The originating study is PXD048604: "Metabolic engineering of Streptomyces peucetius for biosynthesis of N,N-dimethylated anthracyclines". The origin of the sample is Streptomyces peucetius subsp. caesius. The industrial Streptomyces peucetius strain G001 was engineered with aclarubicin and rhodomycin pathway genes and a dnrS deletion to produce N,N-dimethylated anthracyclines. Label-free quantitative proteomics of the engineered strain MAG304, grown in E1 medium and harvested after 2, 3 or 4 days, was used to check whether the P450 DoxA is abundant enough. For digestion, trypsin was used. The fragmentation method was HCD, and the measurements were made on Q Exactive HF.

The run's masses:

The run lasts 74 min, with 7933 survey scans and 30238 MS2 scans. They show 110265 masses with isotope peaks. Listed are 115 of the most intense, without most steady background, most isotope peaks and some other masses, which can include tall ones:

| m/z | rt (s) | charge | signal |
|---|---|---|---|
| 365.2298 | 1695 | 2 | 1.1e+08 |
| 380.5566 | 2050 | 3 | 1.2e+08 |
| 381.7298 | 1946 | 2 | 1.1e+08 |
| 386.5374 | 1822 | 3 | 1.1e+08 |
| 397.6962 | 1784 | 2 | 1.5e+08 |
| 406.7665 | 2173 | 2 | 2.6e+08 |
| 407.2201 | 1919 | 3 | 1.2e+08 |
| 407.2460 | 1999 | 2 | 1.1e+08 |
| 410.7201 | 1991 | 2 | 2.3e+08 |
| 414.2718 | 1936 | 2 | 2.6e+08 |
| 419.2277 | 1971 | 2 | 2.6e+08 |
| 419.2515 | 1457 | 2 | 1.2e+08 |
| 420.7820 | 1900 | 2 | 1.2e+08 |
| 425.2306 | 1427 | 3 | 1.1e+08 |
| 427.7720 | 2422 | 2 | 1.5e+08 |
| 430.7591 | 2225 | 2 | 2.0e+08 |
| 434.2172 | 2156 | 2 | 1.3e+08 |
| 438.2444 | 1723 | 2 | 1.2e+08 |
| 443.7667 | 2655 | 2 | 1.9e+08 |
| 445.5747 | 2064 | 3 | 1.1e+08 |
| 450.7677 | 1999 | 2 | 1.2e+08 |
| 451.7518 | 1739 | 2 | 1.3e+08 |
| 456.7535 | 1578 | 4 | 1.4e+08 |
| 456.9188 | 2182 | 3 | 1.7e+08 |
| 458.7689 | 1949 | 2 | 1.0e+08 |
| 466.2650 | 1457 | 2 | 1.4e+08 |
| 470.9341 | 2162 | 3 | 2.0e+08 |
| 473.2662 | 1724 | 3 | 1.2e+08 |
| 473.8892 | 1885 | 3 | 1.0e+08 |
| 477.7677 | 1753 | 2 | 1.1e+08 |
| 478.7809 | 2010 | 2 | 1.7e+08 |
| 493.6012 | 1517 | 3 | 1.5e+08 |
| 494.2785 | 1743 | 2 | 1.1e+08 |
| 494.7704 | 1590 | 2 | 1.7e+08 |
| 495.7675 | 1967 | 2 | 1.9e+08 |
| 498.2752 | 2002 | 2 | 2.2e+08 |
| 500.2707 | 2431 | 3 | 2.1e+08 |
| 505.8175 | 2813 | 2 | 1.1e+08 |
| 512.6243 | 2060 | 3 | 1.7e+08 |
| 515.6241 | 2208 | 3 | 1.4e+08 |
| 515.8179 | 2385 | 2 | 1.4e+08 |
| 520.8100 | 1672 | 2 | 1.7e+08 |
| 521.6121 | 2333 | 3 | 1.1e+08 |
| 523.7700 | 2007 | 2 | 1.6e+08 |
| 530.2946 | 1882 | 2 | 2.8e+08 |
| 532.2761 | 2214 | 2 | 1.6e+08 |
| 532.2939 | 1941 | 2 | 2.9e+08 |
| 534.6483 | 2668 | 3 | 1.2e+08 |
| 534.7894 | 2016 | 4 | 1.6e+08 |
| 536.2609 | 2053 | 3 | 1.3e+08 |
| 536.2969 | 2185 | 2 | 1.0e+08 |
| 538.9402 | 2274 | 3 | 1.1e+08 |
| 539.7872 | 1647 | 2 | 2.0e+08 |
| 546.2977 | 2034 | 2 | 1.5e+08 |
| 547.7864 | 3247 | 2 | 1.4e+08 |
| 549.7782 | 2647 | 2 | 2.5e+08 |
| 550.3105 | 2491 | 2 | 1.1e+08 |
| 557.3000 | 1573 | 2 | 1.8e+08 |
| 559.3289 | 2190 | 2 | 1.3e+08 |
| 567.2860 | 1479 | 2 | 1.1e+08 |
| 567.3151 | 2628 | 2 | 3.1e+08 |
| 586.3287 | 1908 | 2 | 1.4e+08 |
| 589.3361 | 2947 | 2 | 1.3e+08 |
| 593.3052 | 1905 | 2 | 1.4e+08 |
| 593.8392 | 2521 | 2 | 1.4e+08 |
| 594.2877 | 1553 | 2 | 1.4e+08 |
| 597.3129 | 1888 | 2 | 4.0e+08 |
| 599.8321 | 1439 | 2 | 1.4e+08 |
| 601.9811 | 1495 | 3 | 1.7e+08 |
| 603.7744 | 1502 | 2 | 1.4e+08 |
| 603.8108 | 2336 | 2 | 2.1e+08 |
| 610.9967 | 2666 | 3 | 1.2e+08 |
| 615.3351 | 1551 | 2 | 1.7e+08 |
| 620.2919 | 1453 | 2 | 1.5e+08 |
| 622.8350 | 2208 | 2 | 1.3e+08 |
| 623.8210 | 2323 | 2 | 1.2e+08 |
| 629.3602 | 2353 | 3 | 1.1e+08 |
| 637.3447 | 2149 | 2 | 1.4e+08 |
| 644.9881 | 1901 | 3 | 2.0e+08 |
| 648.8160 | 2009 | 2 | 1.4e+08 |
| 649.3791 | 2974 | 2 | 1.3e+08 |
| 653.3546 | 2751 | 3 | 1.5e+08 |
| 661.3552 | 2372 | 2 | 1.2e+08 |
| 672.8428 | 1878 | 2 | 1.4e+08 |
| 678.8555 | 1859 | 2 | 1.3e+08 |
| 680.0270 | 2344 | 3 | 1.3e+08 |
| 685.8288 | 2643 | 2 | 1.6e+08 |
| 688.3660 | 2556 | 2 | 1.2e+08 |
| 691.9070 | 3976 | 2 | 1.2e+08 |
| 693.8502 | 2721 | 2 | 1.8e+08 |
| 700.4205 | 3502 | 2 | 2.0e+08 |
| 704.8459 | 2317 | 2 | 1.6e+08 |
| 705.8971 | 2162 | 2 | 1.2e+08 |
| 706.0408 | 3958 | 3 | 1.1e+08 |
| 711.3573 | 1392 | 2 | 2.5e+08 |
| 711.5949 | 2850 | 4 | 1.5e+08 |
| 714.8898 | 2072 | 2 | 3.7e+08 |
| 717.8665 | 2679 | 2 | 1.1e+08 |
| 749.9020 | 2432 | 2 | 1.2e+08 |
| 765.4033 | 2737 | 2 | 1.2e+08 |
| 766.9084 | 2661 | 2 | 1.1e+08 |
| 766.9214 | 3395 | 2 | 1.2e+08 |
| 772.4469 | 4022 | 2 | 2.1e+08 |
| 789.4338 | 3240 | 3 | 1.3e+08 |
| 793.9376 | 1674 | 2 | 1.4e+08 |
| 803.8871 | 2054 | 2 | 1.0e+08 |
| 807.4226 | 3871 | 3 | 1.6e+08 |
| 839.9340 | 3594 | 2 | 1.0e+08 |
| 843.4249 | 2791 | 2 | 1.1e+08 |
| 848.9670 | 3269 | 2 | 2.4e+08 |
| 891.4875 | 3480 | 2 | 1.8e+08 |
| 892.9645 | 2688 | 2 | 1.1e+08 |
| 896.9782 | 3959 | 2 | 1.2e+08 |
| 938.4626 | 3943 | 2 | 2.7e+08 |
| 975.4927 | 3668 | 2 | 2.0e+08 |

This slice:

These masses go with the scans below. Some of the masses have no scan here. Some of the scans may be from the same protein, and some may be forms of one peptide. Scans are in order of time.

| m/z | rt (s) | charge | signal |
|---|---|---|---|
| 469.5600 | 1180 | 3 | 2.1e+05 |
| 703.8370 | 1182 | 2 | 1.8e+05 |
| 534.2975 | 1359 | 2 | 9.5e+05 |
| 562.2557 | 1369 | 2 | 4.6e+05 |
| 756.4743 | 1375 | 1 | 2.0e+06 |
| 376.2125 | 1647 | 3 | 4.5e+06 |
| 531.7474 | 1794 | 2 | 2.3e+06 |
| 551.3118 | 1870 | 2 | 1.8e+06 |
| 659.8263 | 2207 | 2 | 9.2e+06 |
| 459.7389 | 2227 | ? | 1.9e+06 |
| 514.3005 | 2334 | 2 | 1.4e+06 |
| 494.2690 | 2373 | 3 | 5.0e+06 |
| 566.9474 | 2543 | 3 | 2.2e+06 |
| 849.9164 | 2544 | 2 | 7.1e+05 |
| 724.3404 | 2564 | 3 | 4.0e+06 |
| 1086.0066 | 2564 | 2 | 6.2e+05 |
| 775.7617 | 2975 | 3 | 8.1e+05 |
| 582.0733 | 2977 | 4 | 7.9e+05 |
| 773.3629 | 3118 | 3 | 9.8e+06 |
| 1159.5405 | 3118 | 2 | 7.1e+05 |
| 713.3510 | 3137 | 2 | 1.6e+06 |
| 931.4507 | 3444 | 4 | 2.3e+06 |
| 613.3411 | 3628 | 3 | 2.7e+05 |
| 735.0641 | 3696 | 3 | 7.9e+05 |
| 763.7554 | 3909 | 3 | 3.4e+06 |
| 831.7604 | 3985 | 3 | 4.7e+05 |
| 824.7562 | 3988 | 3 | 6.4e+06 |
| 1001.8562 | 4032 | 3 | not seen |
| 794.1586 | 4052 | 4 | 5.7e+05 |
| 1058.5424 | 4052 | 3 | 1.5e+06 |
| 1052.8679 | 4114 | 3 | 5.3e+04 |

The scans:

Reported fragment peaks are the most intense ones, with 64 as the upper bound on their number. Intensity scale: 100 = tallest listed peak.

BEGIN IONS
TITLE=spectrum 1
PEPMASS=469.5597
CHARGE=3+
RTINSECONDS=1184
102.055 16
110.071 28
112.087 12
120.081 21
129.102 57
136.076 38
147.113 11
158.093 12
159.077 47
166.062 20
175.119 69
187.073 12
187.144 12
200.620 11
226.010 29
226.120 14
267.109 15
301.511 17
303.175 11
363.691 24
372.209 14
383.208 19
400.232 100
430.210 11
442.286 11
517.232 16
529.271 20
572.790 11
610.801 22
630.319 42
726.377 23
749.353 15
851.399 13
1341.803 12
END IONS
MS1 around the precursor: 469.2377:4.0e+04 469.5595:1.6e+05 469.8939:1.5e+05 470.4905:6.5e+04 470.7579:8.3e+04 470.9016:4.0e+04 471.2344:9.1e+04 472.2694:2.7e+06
Peaks accounted for:
175.12 y1 +R
303.18 y2 +Q
400.23 y3 +P
200.62 y3²⁺
529.27 y4 +E
630.32 y5 +T
610.80 y10²⁺
187.07 b2 +DA
430.21 b4 +SR
517.23 b5 +S
158.09 y1-NH3
383.21 y3-NH3
159.08 a2
226.12 internal PQ
102.06 immonium E
112.09 immonium R-NH3
136.08 immonium Y
Best match: DASRSPYTEPQR
Match confidence: very high

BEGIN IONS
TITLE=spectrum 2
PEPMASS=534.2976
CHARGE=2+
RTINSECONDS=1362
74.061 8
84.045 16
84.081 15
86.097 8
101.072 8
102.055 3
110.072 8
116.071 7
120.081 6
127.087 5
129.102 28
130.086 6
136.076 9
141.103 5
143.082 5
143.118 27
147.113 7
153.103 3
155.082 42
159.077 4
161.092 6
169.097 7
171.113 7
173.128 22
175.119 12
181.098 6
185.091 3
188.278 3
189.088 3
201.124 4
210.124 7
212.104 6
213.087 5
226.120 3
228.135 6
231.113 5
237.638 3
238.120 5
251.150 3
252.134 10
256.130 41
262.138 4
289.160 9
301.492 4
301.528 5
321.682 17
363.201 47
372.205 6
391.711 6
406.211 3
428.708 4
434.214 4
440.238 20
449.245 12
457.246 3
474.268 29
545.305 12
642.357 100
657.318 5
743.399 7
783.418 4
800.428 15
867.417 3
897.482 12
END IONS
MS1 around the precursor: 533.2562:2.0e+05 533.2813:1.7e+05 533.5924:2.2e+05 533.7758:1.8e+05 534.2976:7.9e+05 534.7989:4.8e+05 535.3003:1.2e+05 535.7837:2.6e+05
Peaks accounted for:
175.12 y1 +R
474.27 y4 +PTT
545.31 y5 +A
642.36 y6 +P
321.68 y6²⁺
743.40 y7 +T
372.21 y7²⁺
800.43 y8 +G
897.48 y9 +P
449.25 y9²⁺
171.11 b2 +AV
457.25 y4-NH3
363.20 y7-H2O²⁺
391.71 y8-H2O²⁺
440.24 y9-H2O²⁺
153.10 b2-H2O
143.12 a2
127.09 internal PG-CO
141.10 internal PA-CO
155.08 internal PG
159.08 internal GT
169.10 internal PA
238.12 internal PGT-H2O
256.13 internal PGT
74.06 immonium T
Best match: AVPGTPAPTTR
Match confidence: very high

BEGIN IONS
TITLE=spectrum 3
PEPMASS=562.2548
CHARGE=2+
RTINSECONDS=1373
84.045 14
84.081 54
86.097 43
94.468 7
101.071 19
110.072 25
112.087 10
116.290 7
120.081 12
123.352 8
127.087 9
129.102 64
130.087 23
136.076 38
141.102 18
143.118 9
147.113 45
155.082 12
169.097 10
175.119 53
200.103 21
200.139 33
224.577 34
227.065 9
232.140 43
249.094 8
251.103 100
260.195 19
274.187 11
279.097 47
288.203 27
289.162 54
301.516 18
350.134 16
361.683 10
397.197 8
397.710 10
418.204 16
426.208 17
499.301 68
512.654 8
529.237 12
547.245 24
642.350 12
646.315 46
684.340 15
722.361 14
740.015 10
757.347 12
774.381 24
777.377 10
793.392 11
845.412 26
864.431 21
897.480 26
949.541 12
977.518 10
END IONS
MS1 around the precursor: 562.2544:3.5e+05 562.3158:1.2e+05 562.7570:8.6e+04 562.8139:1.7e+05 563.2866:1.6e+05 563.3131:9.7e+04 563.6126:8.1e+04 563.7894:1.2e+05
Peaks accounted for:
175.12 y1 +R
232.14 y2 +G
418.20 y4 +AD
547.25 y5 +E
646.32 y6 +V
774.38 y7 +Q
845.41 y8 +A
279.10 b2 +DY
350.13 b3 +A
529.24 y5-H2O
757.35 y7-NH3
251.10 a2
84.05 immonium E-H2O
101.07 immonium Q
112.09 immonium R-NH3
136.08 immonium Y
Best match: DYAQVEADGR
Match confidence: very high

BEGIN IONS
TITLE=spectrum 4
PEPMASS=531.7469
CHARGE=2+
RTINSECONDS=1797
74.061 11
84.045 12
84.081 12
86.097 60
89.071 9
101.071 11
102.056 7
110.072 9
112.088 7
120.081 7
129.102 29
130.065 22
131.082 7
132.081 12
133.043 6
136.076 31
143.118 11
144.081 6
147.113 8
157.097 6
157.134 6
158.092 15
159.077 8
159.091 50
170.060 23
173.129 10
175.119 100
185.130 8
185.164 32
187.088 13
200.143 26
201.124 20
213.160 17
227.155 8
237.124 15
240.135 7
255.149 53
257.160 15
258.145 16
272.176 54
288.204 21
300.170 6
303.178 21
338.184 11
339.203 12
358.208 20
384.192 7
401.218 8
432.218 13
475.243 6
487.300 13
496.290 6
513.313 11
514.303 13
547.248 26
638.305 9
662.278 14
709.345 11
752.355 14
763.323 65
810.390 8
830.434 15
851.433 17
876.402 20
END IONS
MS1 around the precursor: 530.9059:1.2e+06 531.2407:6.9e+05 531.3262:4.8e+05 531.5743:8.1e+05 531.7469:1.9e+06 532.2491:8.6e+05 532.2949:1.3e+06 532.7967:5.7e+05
Peaks accounted for:
175.12 y1 +R
303.18 y2 +Q
432.22 y3 +E
547.25 y4 +D
662.28 y5 +D
763.32 y6 +T
876.40 y7 +L
300.17 b2 +WL
401.22 b3 +T
158.09 y1-NH3
272.18 a2
74.06 immonium T
84.05 immonium E-H2O
86.10 immonium L/I
101.07 immonium Q
102.06 immonium E
112.09 immonium R-NH3
159.09 immonium W
Best match: WLTDDEQR
Match confidence: very high
Another precursor seems to contribute: AGVETYC[Carbamidomethyl]TAYHYR [z=3] - y2 338.18, y3 475.24, y4 638.31, y5 709.35, y6 810.39

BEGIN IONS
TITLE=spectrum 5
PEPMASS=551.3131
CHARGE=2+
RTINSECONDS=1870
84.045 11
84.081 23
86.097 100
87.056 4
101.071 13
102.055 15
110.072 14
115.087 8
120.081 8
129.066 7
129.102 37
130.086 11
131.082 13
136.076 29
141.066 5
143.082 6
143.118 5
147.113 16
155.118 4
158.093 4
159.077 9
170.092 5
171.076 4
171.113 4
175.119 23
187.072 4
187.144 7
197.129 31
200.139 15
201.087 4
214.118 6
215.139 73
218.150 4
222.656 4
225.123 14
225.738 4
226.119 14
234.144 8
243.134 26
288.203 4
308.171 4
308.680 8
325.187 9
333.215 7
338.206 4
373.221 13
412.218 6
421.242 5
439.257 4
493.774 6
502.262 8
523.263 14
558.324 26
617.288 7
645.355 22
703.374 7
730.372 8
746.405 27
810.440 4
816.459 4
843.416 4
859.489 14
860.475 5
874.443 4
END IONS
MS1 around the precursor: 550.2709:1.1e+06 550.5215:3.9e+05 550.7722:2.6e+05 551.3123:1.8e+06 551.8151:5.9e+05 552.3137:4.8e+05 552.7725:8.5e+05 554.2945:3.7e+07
Peaks accounted for:
147.11 y1 +K
234.14 y2 +S
333.22 y3 +V
558.32 y5 +PQ
645.36 y6 +S
746.41 y7 +T
859.49 y8 +L
243.13 b2 +EL
129.10 y1-H2O
130.09 y1-NH3
421.24 y8-H2O²⁺
225.12 b2-H2O
338.21 b3-H2O
439.26 b4-H2O
102.06 a1
215.14 a2
226.12 internal PQ
325.19 internal PQV
412.22 internal SPQV
84.05 immonium E-H2O
84.08 immonium K-NH3
86.10 immonium L/I
101.07 immonium Q
Best match: ELLTSPQVSK
Match confidence: very high

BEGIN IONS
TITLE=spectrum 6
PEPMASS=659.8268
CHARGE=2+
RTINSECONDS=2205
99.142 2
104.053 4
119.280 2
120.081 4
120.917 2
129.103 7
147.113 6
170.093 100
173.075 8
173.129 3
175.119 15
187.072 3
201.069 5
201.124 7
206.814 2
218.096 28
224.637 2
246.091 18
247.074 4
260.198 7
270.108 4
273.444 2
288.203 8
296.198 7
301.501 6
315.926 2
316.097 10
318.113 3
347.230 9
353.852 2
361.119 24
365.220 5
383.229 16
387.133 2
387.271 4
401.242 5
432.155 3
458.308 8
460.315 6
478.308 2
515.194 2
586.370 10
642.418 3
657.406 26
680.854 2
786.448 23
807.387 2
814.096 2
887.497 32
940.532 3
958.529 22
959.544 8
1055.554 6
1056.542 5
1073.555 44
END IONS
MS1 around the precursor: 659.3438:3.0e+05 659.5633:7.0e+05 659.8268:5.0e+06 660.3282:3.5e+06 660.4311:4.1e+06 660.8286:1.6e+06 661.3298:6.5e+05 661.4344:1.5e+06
Peaks accounted for:
175.12 y1 +R
288.20 y2 +L
387.27 y3 +V
458.31 y4 +A
586.37 y5 +Q
657.41 y6 +A
786.45 y7 +E
887.50 y8 +T
958.53 y9 +A
1073.56 y10 +D
246.09 b2 +[Carbamidomethyl]-GM
361.12 b3 +D
432.16 b4 +A
940.53 y9-H2O
1055.55 y10-H2O
1056.54 y10-NH3
515.19 b5-H2O
218.10 a2
187.07 internal DA
247.07 internal MD
318.11 internal MDA
104.05 immonium M
Best match: [Carbamidomethyl]-GMDATEAQAVLR
Match confidence: low
Competing matches: GM[Carbamidomethyl]DATEAQAVLR, very low

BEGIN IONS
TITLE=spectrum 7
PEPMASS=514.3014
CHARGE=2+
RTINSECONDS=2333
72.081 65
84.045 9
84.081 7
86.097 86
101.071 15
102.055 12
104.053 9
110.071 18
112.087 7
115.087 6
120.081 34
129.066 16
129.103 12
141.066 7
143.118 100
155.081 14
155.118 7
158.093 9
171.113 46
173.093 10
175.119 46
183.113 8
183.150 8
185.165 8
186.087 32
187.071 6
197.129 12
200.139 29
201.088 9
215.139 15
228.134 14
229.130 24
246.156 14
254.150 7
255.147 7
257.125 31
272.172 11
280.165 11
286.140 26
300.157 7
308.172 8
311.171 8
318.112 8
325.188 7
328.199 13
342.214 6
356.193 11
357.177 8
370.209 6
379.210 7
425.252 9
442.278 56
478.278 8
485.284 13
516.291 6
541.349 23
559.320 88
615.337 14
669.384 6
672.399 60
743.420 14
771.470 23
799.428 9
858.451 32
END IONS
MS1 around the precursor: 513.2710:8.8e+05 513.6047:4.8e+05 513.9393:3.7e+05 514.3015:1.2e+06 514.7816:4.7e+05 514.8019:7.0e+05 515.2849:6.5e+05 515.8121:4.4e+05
Peaks accounted for:
175.12 y1 +R
559.32 y5
280.17 y5²⁺
672.40 y6 +L
771.47 y7 +V
129.07 b2 +GA
186.09 b3 +G
257.13 b4 +A
356.19 b5 +V
101.07 a2
158.09 a3
229.13 a4
328.20 a5
228.13 internal GAV
72.08 immonium V
86.10 immonium L/I
112.09 immonium R-NH3
Best match: GAGAVLPSLSR
Match confidence: very high
Another precursor seems to contribute: AVDAMVPIGR [z=2] - b2 171.11, b3 286.14, b4 357.18, y4 442.28, y5 541.35, y7 743.42, y8 858.45

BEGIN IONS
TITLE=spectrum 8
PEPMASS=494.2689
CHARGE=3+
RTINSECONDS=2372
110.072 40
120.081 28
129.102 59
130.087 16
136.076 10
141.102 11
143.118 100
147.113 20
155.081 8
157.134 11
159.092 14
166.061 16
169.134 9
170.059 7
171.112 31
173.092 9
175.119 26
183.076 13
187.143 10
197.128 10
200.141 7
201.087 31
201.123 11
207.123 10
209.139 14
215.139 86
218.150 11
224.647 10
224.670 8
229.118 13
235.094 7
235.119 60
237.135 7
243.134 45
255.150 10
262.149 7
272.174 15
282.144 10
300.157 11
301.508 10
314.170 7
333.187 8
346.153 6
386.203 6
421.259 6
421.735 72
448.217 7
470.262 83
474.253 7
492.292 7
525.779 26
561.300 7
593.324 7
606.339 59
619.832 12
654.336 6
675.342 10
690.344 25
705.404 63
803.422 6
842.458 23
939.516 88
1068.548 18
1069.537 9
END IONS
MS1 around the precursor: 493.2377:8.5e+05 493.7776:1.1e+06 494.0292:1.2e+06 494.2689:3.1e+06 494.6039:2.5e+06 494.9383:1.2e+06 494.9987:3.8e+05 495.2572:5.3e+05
Peaks accounted for:
175.12 y1 +R
421.26 y3 +FV
492.29 y4 +A
606.34 y5 +N
705.40 y6 +V
842.46 y7 +H
421.74 y7²⁺
939.52 y8 +P
470.26 y8²⁺
1068.55 y9 +E
619.83 y11²⁺ +AV
243.13 b2 +IE
314.17 b3 +A
525.78 y9-H2O²⁺
675.34 y12-H2O²⁺
215.14 a2
143.12 internal AV-CO
171.11 internal AV
173.09 internal EA-CO
183.08 internal EA-H2O
201.09 internal EA
201.12 internal VE-CO
207.12 internal PH-CO
209.14 internal HV-CO
229.12 internal VE
235.12 internal PH
237.14 internal HV
282.14 internal EAV-H2O
300.16 internal EAV
110.07 immonium H
120.08 immonium F
Best match: IEAVEPHVNAFVR
Match confidence: very high

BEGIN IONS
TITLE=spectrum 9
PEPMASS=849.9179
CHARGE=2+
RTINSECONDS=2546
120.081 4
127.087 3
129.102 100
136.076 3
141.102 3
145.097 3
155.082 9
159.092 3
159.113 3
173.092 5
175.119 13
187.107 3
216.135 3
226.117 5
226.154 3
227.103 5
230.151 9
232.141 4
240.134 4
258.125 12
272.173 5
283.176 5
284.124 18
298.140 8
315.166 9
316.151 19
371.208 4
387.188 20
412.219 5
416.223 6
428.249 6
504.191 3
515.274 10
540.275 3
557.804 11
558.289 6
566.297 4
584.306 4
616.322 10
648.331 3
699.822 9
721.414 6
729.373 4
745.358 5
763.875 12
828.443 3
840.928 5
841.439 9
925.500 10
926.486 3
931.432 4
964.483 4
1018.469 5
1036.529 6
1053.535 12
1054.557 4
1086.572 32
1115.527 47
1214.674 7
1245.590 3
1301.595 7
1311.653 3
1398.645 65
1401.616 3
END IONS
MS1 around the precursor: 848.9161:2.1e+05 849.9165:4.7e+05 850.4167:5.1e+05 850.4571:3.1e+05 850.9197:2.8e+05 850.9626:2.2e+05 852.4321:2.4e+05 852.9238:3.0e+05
Peaks accounted for:
175.12 y1 +R
232.14 y2 +G
515.27 y4 +PW
616.32 y5 +T
745.36 y6 +E
931.43 y7 +W
1018.47 y8 +S
1115.53 y9 +P
1301.60 y11 +GE
1398.65 y12 +P
699.82 y12²⁺
763.88 y13²⁺ +K
173.09 b2 +AT
584.31 b6
155.08 b2-H2O
283.18 b3-H2O
566.30 b6-H2O
145.10 a2
284.12 internal PGE
412.22 internal KPGE
159.09 immonium W
Best match: ATKPGEPSWETPWGR
Match confidence: very high

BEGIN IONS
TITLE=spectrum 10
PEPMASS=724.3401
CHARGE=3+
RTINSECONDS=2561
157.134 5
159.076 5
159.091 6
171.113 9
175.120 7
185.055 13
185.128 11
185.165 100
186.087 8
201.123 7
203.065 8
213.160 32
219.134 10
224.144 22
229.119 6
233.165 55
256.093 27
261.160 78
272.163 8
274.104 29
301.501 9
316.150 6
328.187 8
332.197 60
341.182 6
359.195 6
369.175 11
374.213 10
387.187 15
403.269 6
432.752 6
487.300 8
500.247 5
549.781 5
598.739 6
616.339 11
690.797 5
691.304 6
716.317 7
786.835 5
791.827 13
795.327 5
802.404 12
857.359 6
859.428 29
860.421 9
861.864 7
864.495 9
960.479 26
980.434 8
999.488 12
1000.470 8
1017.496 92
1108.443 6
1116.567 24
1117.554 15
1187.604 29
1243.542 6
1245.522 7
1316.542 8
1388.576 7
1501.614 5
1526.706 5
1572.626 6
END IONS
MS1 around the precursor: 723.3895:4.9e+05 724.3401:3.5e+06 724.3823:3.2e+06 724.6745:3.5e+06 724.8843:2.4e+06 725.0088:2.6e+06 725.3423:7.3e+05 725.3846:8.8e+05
Peaks accounted for:
219.13 y2 +SL
716.32 y7
1108.44 y10 +NYD
1245.52 y11 +H
1316.54 y12 +A
1501.61 y14 +NA
786.84 y15²⁺ +A
213.16 b2 +VL
328.19 b3 +D
201.12 y2-H2O
359.20 y4-H2O
185.17 a2
256.09 internal DSA-H2O
274.10 internal DSA
316.15 internal LDS
387.19 internal LDSA
Best match: VLDSAIANAAHNYDHSDASSL
Match confidence: high

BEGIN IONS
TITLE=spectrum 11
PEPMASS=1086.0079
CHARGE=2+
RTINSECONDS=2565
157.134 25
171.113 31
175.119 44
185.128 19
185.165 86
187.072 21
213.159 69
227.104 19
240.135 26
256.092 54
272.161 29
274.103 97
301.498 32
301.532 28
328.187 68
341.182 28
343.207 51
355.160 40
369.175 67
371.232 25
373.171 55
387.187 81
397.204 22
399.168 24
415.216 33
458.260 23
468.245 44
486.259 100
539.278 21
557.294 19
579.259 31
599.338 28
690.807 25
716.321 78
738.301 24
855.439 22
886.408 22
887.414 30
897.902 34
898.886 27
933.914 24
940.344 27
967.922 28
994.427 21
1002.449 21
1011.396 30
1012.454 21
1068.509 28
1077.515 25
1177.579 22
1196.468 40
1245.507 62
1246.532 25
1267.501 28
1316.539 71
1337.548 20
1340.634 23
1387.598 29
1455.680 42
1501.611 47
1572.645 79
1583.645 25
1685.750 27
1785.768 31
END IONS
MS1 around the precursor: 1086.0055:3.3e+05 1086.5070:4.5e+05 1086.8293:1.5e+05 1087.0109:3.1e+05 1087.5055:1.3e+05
Same neutral mass as scan 10, at another charge and at about the same time. The peaks in common include that scan's b2, b3, y7, y11, y12 and y14.
Peaks accounted for:
579.26 y6
716.32 y7 +H
994.43 y9 +YD
1245.51 y11 +HN
1316.54 y12 +A
1387.60 y13 +A
1501.61 y14 +N
1572.65 y15 +A
1685.75 y16 +I
213.16 b2 +VL
328.19 b3 +D
415.22 b4 +S
486.26 b5 +A
599.34 b6 +I
1177.58 b12
1340.63 b13 +Y
1455.68 b14 +D
897.90 b17²⁺ +HSD
397.20 b4-H2O
468.25 b5-H2O
967.92 b19-H2O²⁺
185.17 a2
458.26 a5
157.13 internal AI-CO
185.13 internal AI
187.07 internal DA
256.09 internal DSA-H2O
272.16 internal SAI
274.10 internal DSA
387.19 internal LDSA
Best match: VLDSAIANAAHNYDHSDASSL
Match confidence: very high

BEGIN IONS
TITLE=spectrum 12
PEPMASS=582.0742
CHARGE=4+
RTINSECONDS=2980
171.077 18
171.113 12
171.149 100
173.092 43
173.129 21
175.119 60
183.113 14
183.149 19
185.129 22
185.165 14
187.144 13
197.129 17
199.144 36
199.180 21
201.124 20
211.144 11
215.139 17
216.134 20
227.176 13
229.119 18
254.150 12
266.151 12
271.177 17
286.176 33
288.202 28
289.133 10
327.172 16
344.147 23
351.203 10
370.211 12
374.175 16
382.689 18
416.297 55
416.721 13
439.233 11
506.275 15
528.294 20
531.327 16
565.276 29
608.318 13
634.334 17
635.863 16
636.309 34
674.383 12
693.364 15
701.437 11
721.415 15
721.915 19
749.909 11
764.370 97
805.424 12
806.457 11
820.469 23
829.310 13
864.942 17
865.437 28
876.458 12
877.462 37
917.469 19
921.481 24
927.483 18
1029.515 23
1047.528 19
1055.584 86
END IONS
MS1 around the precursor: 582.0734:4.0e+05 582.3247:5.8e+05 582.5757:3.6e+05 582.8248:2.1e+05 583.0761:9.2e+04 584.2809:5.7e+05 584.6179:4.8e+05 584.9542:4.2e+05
Peaks accounted for:
416.30 y3 +LRK
531.33 y4 +D
701.44 y6 +AV
1055.58 y10
528.29 y10²⁺
635.86 y12²⁺ +SK
693.36 y13²⁺ +D
749.91 y14²⁺ +L
864.94 y16²⁺ +DD
921.48 y17²⁺ +L
199.14 b2 +VV
171.15 a2
286.18 internal TAL
344.15 internal LDD
865.44 y16²⁺ M+1
Best match: VVTALLDDLDSKPAGEAVDLRK
Match confidence: high

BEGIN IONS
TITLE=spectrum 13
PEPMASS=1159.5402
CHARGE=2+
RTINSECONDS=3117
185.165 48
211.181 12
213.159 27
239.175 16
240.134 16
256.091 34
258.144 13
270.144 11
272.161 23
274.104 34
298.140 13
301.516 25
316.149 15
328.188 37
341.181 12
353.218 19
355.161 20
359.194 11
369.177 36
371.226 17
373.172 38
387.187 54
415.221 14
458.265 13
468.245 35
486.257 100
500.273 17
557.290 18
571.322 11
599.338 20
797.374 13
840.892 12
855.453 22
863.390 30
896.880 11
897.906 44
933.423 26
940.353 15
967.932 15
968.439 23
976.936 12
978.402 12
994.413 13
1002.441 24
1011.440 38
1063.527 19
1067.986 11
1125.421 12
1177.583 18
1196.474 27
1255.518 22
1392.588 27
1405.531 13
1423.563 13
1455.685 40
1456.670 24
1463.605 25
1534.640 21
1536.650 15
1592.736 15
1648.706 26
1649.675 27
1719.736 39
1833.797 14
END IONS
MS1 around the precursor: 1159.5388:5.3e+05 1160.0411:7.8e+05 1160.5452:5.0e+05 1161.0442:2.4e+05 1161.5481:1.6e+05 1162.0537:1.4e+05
Against scan 11, the neutral mass is about 147.06 Da heavier. Recurring here: scan 11's b2, b3, b4, b5, b6, b12, b14 and b17²⁺. Moved by the same mass: scan 11's y7 to 863.39 (y8 here), y11 to 1392.59 (y12 here), y12 to 1463.61 (y13 here), y13 to 1534.64 (y14 here), y14 to 1648.71 (y15 here).
Peaks accounted for:
863.39 y8
978.40 y9 +D
1255.52 y11 +NY
1392.59 y12 +H
1463.61 y13 +A
1534.64 y14 +A
1648.71 y15 +N
1719.74 y16 +A
213.16 b2 +VL
328.19 b3 +D
415.22 b4 +S
486.26 b5 +A
599.34 b6 +I
855.45 b9 +ANA
1177.58 b12 +AHN
1455.69 b14 +YD
1592.74 b15 +H
897.91 b17²⁺ +SD
933.42 b18²⁺ +A
976.94 b19²⁺ +S
468.25 b5-H2O
967.93 b19-H2O²⁺
968.44 b19-NH3²⁺
1011.44 b20-H2O²⁺
1067.99 b21-H2O²⁺
185.17 a2
256.09 internal DSA-H2O
272.16 internal SAI
274.10 internal DSA
298.14 internal LDS-H2O
316.15 internal LDS
359.19 internal ASSL
387.19 internal LDSA
Best match: VLDSAIANAAHNYDHSDASSLF
Match confidence: very high

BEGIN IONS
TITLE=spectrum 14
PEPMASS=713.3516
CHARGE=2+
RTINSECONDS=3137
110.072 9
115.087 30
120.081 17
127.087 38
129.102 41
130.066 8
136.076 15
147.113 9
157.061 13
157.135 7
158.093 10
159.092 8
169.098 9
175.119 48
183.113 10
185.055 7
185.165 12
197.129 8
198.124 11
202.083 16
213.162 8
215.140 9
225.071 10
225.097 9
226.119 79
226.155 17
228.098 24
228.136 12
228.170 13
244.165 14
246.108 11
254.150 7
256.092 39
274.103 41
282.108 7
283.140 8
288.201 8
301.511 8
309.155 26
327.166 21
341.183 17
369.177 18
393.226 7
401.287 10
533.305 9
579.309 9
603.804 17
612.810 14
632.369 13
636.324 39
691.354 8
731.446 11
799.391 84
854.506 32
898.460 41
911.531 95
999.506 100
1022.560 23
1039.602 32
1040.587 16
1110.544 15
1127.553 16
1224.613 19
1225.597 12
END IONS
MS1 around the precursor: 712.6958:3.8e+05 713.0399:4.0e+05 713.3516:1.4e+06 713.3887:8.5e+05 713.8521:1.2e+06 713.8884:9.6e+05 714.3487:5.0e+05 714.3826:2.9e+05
Peaks accounted for:
175.12 y1 +R
393.23 y3 +FA
579.31 y4 +W
636.32 y5 +G
799.39 y6 +Y
898.46 y7 +V
999.51 y8 +T
1127.55 y9 +Q
1224.61 y10 +P
612.81 y10²⁺
202.08 b2 +SN
158.09 y1-NH3
1110.54 y9-NH3
603.80 y10-H2O²⁺
185.06 b2-NH3
282.11 b3-NH3
309.16 internal PQT-H2O
327.17 internal PQT
120.08 immonium F
136.08 immonium Y
159.09 immonium W
Best match: SNPQTVYGWFAR
Match confidence: very high
Another precursor seems to contribute: DGTLQGPNLELLR [z=2] - b3 274.10, y2 288.20, y3 401.29, y7 854.51, y8 911.53

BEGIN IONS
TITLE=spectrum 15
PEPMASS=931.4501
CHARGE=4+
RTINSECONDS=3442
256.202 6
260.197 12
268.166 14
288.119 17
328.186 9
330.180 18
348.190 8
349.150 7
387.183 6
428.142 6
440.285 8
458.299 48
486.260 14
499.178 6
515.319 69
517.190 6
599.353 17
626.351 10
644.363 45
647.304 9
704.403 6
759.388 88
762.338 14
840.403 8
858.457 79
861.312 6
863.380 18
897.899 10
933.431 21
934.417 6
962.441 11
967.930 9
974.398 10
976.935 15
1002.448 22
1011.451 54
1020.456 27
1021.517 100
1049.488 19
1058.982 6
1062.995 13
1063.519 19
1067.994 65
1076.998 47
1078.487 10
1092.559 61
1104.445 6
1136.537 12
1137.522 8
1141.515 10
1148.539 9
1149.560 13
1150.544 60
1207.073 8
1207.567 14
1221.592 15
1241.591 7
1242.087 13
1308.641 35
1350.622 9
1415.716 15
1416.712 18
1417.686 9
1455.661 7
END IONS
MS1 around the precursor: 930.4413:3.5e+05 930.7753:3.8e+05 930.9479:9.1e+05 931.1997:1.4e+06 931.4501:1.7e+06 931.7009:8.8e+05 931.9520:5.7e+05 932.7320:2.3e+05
Peaks accounted for:
260.20 y2 +LK
458.30 y4 +PT
515.32 y5 +G
644.36 y6 +E
759.39 y7 +D
858.46 y8 +V
1021.52 y9 +Y
1092.56 y10 +A
1221.59 y11 +E
1308.64 y12 +S
328.19 b3 +VLD
486.26 b5 +SA
1455.66 b14
840.40 b16²⁺ +HS
897.90 b17²⁺ +D
933.43 b18²⁺ +A
976.94 b19²⁺ +S
1020.46 b20²⁺ +S
1077.00 b21²⁺ +L
1150.54 b22²⁺ +F
1207.07 b23²⁺ +I
1350.62 b26²⁺ +SEA
440.29 y4-H2O
626.35 y6-H2O
967.93 b19-H2O²⁺
1011.45 b20-H2O²⁺
1067.99 b21-H2O²⁺
1141.52 b22-H2O²⁺
1241.59 b24-H2O²⁺
1242.09 b24-NH3²⁺
288.12 internal SEA
330.18 internal SLF-H2O
348.19 internal SLF
1207.57 b23²⁺ M+1
Best match: VLDSAIANAAHNYDHSDASSLFISEAYVDEGPTLK via the M+2 peak
Match confidence: very high

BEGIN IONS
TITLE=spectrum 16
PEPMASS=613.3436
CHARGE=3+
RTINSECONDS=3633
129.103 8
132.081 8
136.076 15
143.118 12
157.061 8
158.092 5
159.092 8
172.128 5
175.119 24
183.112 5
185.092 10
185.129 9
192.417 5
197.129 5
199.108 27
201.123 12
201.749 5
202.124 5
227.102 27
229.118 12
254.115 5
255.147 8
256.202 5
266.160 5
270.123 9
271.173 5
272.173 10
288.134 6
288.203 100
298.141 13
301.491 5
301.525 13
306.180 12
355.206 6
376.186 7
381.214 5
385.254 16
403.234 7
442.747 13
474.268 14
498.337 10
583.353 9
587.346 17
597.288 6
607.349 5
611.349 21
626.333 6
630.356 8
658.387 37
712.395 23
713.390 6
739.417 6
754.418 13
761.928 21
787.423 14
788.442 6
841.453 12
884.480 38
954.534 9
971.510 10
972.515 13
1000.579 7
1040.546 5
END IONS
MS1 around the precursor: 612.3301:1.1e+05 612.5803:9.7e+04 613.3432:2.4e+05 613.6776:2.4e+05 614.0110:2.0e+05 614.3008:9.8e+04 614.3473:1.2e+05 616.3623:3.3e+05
Peaks accounted for:
175.12 y1 +R
288.20 y2 +L
403.23 y3 +D
474.27 y4 +A
587.35 y5 +L
658.39 y6 +A
787.42 y7 +E
884.48 y8 +P
442.75 y8²⁺
971.51 y9 +S
713.39 y13²⁺
266.16 b2 +KH
754.42 b6
954.53 b8 +LS
626.33 b11²⁺ +PEA
158.09 y1-NH3
271.17 y2-NH3
229.12 y4-NH3²⁺
255.15 b4-NH3²⁺
607.35 p-H2O³⁺
183.11 internal LS-H2O
185.09 internal SP
185.13 internal AL
199.11 internal PE-CO
201.12 internal LS
227.10 internal PE
298.14 internal PEA
376.19 internal FID
597.29 internal PEALAD
Best match: KHFIDLLSPEALADLR
Match confidence: very high

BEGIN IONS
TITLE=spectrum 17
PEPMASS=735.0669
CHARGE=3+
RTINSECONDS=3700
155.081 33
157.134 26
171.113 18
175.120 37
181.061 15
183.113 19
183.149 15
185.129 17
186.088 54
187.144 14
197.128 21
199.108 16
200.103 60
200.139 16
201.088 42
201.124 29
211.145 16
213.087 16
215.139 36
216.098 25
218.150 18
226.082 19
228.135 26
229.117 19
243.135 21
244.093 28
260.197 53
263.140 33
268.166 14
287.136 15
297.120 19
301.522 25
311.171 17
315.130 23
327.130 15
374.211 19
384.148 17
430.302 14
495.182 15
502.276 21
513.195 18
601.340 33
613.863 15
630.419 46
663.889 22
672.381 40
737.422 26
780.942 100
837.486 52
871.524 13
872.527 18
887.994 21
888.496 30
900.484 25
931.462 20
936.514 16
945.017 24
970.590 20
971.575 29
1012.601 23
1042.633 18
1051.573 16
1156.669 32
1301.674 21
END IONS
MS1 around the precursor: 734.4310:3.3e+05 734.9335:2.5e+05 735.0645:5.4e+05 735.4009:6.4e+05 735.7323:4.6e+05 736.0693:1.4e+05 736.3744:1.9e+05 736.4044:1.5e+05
Peaks accounted for:
260.20 y2 +LK
187.14 y3²⁺ +L
630.42 y6 +LGS
1012.60 y10
663.89 y13²⁺ +TGR
737.42 y14²⁺ +F
780.94 y15²⁺ +S
837.49 y16²⁺ +L
887.99 y17²⁺ +T
945.02 y18²⁺ +N
186.09 b3 +GGA
315.13 b4 +E
936.51 y18-NH3²⁺
297.12 b4-H2O
513.20 b6-NH3
287.14 a4
268.17 internal PGL
888.50 y17²⁺ M+1
Best match: GGAENTLSFTGRPGLDLGSLLK
Match confidence: very high

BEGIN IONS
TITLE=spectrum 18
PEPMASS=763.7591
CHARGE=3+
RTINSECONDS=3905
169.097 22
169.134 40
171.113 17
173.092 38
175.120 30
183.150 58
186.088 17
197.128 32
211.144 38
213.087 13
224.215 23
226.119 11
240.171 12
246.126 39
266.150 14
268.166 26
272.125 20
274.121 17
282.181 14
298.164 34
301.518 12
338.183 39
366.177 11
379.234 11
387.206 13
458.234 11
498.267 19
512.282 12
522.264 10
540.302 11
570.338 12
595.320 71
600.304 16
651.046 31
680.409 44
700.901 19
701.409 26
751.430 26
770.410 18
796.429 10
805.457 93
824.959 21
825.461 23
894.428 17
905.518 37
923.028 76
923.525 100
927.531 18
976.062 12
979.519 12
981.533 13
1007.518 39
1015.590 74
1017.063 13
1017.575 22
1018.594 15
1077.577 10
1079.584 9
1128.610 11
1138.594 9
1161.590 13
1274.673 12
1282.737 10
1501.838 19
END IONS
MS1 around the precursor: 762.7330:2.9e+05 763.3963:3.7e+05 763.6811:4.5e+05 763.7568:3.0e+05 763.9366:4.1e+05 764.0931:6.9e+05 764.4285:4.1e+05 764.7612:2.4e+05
Peaks accounted for:
498.27 y4
595.32 y5 +P
298.16 y5²⁺
805.46 y7 +PL
1015.59 y9 +PL
1282.74 y12 +PGL
366.18 b3 +EHV
522.26 b5 +GV
894.43 b9
1007.52 b10 +L
1161.59 b12 +PG
1274.67 b13 +L
338.18 a3
979.52 a10
268.17 internal GLP
Best match: EHVGVSLDGLPGLPLPLPPRPE
Match confidence: high

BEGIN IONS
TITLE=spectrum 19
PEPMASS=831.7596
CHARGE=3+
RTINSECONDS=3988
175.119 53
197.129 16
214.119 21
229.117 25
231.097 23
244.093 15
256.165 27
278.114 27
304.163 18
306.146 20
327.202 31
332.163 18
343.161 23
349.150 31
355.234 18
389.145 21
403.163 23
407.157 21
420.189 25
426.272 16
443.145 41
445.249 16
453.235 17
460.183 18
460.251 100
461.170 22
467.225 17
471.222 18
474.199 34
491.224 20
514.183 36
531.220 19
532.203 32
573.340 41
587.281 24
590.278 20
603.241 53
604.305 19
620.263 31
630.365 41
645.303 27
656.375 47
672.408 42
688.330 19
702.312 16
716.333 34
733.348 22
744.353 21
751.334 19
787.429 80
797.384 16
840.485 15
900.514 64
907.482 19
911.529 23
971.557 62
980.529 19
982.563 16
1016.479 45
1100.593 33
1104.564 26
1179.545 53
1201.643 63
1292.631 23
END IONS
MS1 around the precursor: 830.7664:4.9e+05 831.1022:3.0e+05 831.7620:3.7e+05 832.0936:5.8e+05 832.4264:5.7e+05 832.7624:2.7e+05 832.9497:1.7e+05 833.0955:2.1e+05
Peaks accounted for:
175.12 y1 +R
304.16 y2 +E
460.25 y4 +GV
573.34 y5 +L
672.41 y6 +V
787.43 y7 +D
900.51 y8 +L
971.56 y9 +A
1100.59 y10 +E
1201.64 y11 +T
751.33 b8
1016.48 b11 +PPA
1179.55 b12 +Y
590.28 b12²⁺
1292.63 b13 +I
797.38 b16²⁺ +TEA
688.33 b14-H2O²⁺
332.16 internal PAY
445.25 internal PAYI
Best match: VAHAGEEGPPAYITEALDVLGVER
Match confidence: very high

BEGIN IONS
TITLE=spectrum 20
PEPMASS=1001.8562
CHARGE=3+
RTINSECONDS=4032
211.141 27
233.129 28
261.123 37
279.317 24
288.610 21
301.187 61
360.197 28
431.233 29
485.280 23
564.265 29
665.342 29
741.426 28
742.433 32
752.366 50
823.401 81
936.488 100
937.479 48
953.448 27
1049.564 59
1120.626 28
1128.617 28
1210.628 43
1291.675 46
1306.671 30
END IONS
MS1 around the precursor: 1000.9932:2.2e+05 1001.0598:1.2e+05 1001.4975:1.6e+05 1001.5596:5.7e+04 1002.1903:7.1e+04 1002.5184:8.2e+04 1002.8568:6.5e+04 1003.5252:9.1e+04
Peaks accounted for:
360.20 y3 +ANR
431.23 y4 +A
665.34 y6 +YA
752.37 y7 +S
823.40 y8 +A
936.49 y9 +L
1049.56 y10 +I
1120.63 y11 +A
1306.67 y13 +GE
564.27 b5
211.14 internal IP
Best match: YALTDIPLPDGQTIAQGEAILASYAAANR
Match confidence: high

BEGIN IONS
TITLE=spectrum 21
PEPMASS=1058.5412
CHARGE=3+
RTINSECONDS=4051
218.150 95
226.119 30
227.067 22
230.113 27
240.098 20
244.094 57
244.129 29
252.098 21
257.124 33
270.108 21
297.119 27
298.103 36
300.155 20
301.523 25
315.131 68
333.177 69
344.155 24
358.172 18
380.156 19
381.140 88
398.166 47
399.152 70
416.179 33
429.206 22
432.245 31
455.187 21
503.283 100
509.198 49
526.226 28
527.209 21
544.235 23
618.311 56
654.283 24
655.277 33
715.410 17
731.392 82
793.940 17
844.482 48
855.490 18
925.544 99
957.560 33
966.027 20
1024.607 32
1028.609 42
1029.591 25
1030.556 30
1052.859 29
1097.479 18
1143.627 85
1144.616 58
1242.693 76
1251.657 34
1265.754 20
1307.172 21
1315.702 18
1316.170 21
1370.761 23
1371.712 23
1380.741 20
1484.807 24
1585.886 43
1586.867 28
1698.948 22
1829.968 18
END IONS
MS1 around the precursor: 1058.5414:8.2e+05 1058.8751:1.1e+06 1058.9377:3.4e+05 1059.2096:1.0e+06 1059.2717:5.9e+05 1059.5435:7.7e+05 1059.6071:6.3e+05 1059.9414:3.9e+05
Peaks accounted for:
218.15 y2 +AK
333.18 y3 +D
432.25 y4 +V
503.28 y5 +A
618.31 y6 +D
731.39 y7 +L
844.48 y8 +I
957.56 y9 +L
1028.61 y10 +A
1143.63 y11 +D
1242.69 y12 +V
1484.81 y14 +NK
1585.89 y15 +T
1698.95 y16 +I
1829.97 y17 +M
966.03 y18²⁺ +T
1030.56 y19²⁺ +E
1251.66 y23²⁺
1315.70 y24²⁺ +Q
244.09 b2 +QD
315.13 b3 +A
416.18 b4 +T
544.24 b5 +Q
1307.17 y24-NH3²⁺
227.07 b2-NH3
297.12 b3-H2O
298.10 b3-NH3
398.17 b4-H2O
399.15 b4-NH3
526.23 b5-H2O
527.21 b5-NH3
654.28 b6-H2O
655.28 b6-NH3
1097.48 b10-NH3
1052.86 p-NH3³⁺
230.11 internal TQ
257.12 internal QQ
300.16 internal DAL
344.16 internal QQS
358.17 internal TQQ
429.21 internal ATQQ
Best match: QDATQQSQQVETMITNKVDALILDAVDAK
Match confidence: very high

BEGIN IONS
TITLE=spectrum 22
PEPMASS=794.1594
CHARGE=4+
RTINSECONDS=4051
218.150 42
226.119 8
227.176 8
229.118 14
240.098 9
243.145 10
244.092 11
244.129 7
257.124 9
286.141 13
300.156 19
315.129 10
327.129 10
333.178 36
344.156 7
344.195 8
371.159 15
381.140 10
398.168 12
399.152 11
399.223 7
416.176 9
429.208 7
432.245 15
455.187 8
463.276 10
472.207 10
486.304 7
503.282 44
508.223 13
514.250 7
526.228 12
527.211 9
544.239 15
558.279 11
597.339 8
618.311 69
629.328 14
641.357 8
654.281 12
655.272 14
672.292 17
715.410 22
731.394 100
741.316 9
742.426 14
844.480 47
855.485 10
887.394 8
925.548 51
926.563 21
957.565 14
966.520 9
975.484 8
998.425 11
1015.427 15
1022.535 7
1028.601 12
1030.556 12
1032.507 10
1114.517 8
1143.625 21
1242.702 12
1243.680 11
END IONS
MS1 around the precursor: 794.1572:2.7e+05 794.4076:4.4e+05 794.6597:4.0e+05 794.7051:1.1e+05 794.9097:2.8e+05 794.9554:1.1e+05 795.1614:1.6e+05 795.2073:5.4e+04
Same neutral mass as scan 21, at another charge and at about the same time. Shared peaks include scan 21's y6, y7, y8, y9, y10, y11, y12 and y19²⁺.
Peaks accounted for:
218.15 y2 +AK
333.18 y3 +D
432.25 y4 +V
503.28 y5 +A
618.31 y6 +D
731.39 y7 +L
844.48 y8 +I
957.57 y9 +L
1028.60 y10 +A
1143.63 y11 +D
1242.70 y12 +V
1030.56 y19²⁺
244.09 b2 +QD
315.13 b3 +A
416.18 b4 +T
544.24 b5 +Q
672.29 b6 +Q
887.39 b8 +SQ
1114.52 b10 +QV
398.17 b4-H2O
399.15 b4-NH3
526.23 b5-H2O
527.21 b5-NH3
654.28 b6-H2O
655.27 b6-NH3
741.32 b7-H2O
998.43 b9-NH3
227.18 internal LI
229.12 internal VE
243.15 internal NK
257.12 internal QQ
286.14 internal VDA
300.16 internal DAL
344.16 internal QQS
344.20 internal TNK
399.22 internal VDAL
429.21 internal ATQQ
Best match: QDATQQSQQVETMITNKVDALILDAVDAK
Match confidence: very high

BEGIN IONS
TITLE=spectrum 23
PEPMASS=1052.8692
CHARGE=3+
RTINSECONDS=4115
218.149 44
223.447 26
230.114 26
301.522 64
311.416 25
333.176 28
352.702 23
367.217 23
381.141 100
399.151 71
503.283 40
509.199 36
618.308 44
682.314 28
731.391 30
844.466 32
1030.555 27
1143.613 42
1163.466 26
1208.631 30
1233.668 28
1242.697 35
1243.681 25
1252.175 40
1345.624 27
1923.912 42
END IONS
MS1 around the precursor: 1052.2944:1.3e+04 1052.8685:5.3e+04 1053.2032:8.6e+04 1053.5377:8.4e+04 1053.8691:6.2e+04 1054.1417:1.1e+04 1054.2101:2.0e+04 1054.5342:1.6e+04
Compared with scan 21, the neutral mass is about 17.02 Da lighter. Shared peaks include scan 21's y3, y5, y6, y7, y8, y11, y12 and y19²⁺.
Peaks accounted for:
218.15 y2 +AK
333.18 y3 +D
503.28 y5 +AV
618.31 y6 +D
731.39 y7 +L
844.47 y8 +I
1143.61 y11 +DAL
1242.70 y12 +V
1030.56 y19²⁺
399.15 b4
381.14 b4-H2O
509.20 b5-H2O
230.11 internal TQ
Best match: [Gln->pyro-Glu]-QDATQQSQQVETMITNKVDALILDAVDAK
Match confidence: high

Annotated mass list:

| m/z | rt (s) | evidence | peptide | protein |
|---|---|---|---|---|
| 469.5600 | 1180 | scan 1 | DASRSPYTEPQR | - |
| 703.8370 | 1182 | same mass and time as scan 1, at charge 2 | DASRSPYTEPQR | - |
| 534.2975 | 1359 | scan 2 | AVPGTPAPTTR | - |
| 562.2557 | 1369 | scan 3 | DYAQVEADGR | - |
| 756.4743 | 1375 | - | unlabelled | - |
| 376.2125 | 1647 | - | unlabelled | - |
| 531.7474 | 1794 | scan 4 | WLTDDEQR | MarR family transcriptional regulator (A0ABY6IBS3) |
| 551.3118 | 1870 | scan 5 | ELLTSPQVSK | Putative cytochrome P450 (Q70AS5) |
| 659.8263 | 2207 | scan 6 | [Carbamidomethyl]-GMDATEAQAVLR (only a guess) | rplV, if the peptide is right |
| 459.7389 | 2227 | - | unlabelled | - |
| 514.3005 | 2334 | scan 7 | GAGAVLPSLSR | - |
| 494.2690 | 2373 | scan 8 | IEAVEPHVNAFVR | - |
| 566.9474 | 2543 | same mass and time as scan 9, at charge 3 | ATKPGEPSWETPWGR | cysS |
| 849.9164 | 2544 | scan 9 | ATKPGEPSWETPWGR | cysS |
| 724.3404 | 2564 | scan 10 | VLDSAIANAAHNYDHSDASSL | rplV |
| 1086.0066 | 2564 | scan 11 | VLDSAIANAAHNYDHSDASSL | rplV |
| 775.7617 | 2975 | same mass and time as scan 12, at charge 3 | VVTALLDDLDSKPAGEAVDLRK | Putative cytochrome P450 (Q70AS5) |
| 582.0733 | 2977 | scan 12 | VVTALLDDLDSKPAGEAVDLRK | Putative cytochrome P450 (Q70AS5) |
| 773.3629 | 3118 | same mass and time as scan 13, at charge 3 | VLDSAIANAAHNYDHSDASSLF | rplV |
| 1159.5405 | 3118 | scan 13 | VLDSAIANAAHNYDHSDASSLF | rplV |
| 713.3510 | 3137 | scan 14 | SNPQTVYGWFAR | - |
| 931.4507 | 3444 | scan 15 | VLDSAIANAAHNYDHSDASSLFISEAYVDEGPTLK via the M+2 peak | rplV |
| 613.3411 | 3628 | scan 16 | KHFIDLLSPEALADLR | MarR family transcriptional regulator (A0ABY6IBS3) |
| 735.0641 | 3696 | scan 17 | GGAENTLSFTGRPGLDLGSLLK | - |
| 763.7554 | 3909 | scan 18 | EHVGVSLDGLPGLPLPLPPRPE | - |
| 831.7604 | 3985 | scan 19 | VAHAGEEGPPAYITEALDVLGVER | - |
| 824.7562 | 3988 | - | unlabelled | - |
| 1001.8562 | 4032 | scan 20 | YALTDIPLPDGQTIAQGEAILASYAAANR | Putative cytochrome P450 (Q70AS5) |
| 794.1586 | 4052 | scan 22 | QDATQQSQQVETMITNKVDALILDAVDAK | - |
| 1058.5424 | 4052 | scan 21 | QDATQQSQQVETMITNKVDALILDAVDAK | - |
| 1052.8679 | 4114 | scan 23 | [Gln->pyro-Glu]-QDATQQSQQVETMITNKVDALILDAVDAK | - |

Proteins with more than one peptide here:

- Scans 4 and 16: 2 peptides of MarR family transcriptional regulator (OGH68_25215, A0ABY6IBS3). These scans cover residues 9-16 and 126-141 of its 158 residues.
- Scans 5, 12 and 20: 3 peptides of Putative cytochrome P450 (cyp0673, Q70AS5). These scans cover residues 50-59, 120-141 and 295-323 of its 410 residues.
- Scans 10, 11, 13 and 15: 3 peptides of Large ribosomal subunit protein uL22 (rplV, A0ABY6IHZ5). These scans cover residues 50-84 of its 115 residues. Scan 6 may belong here too.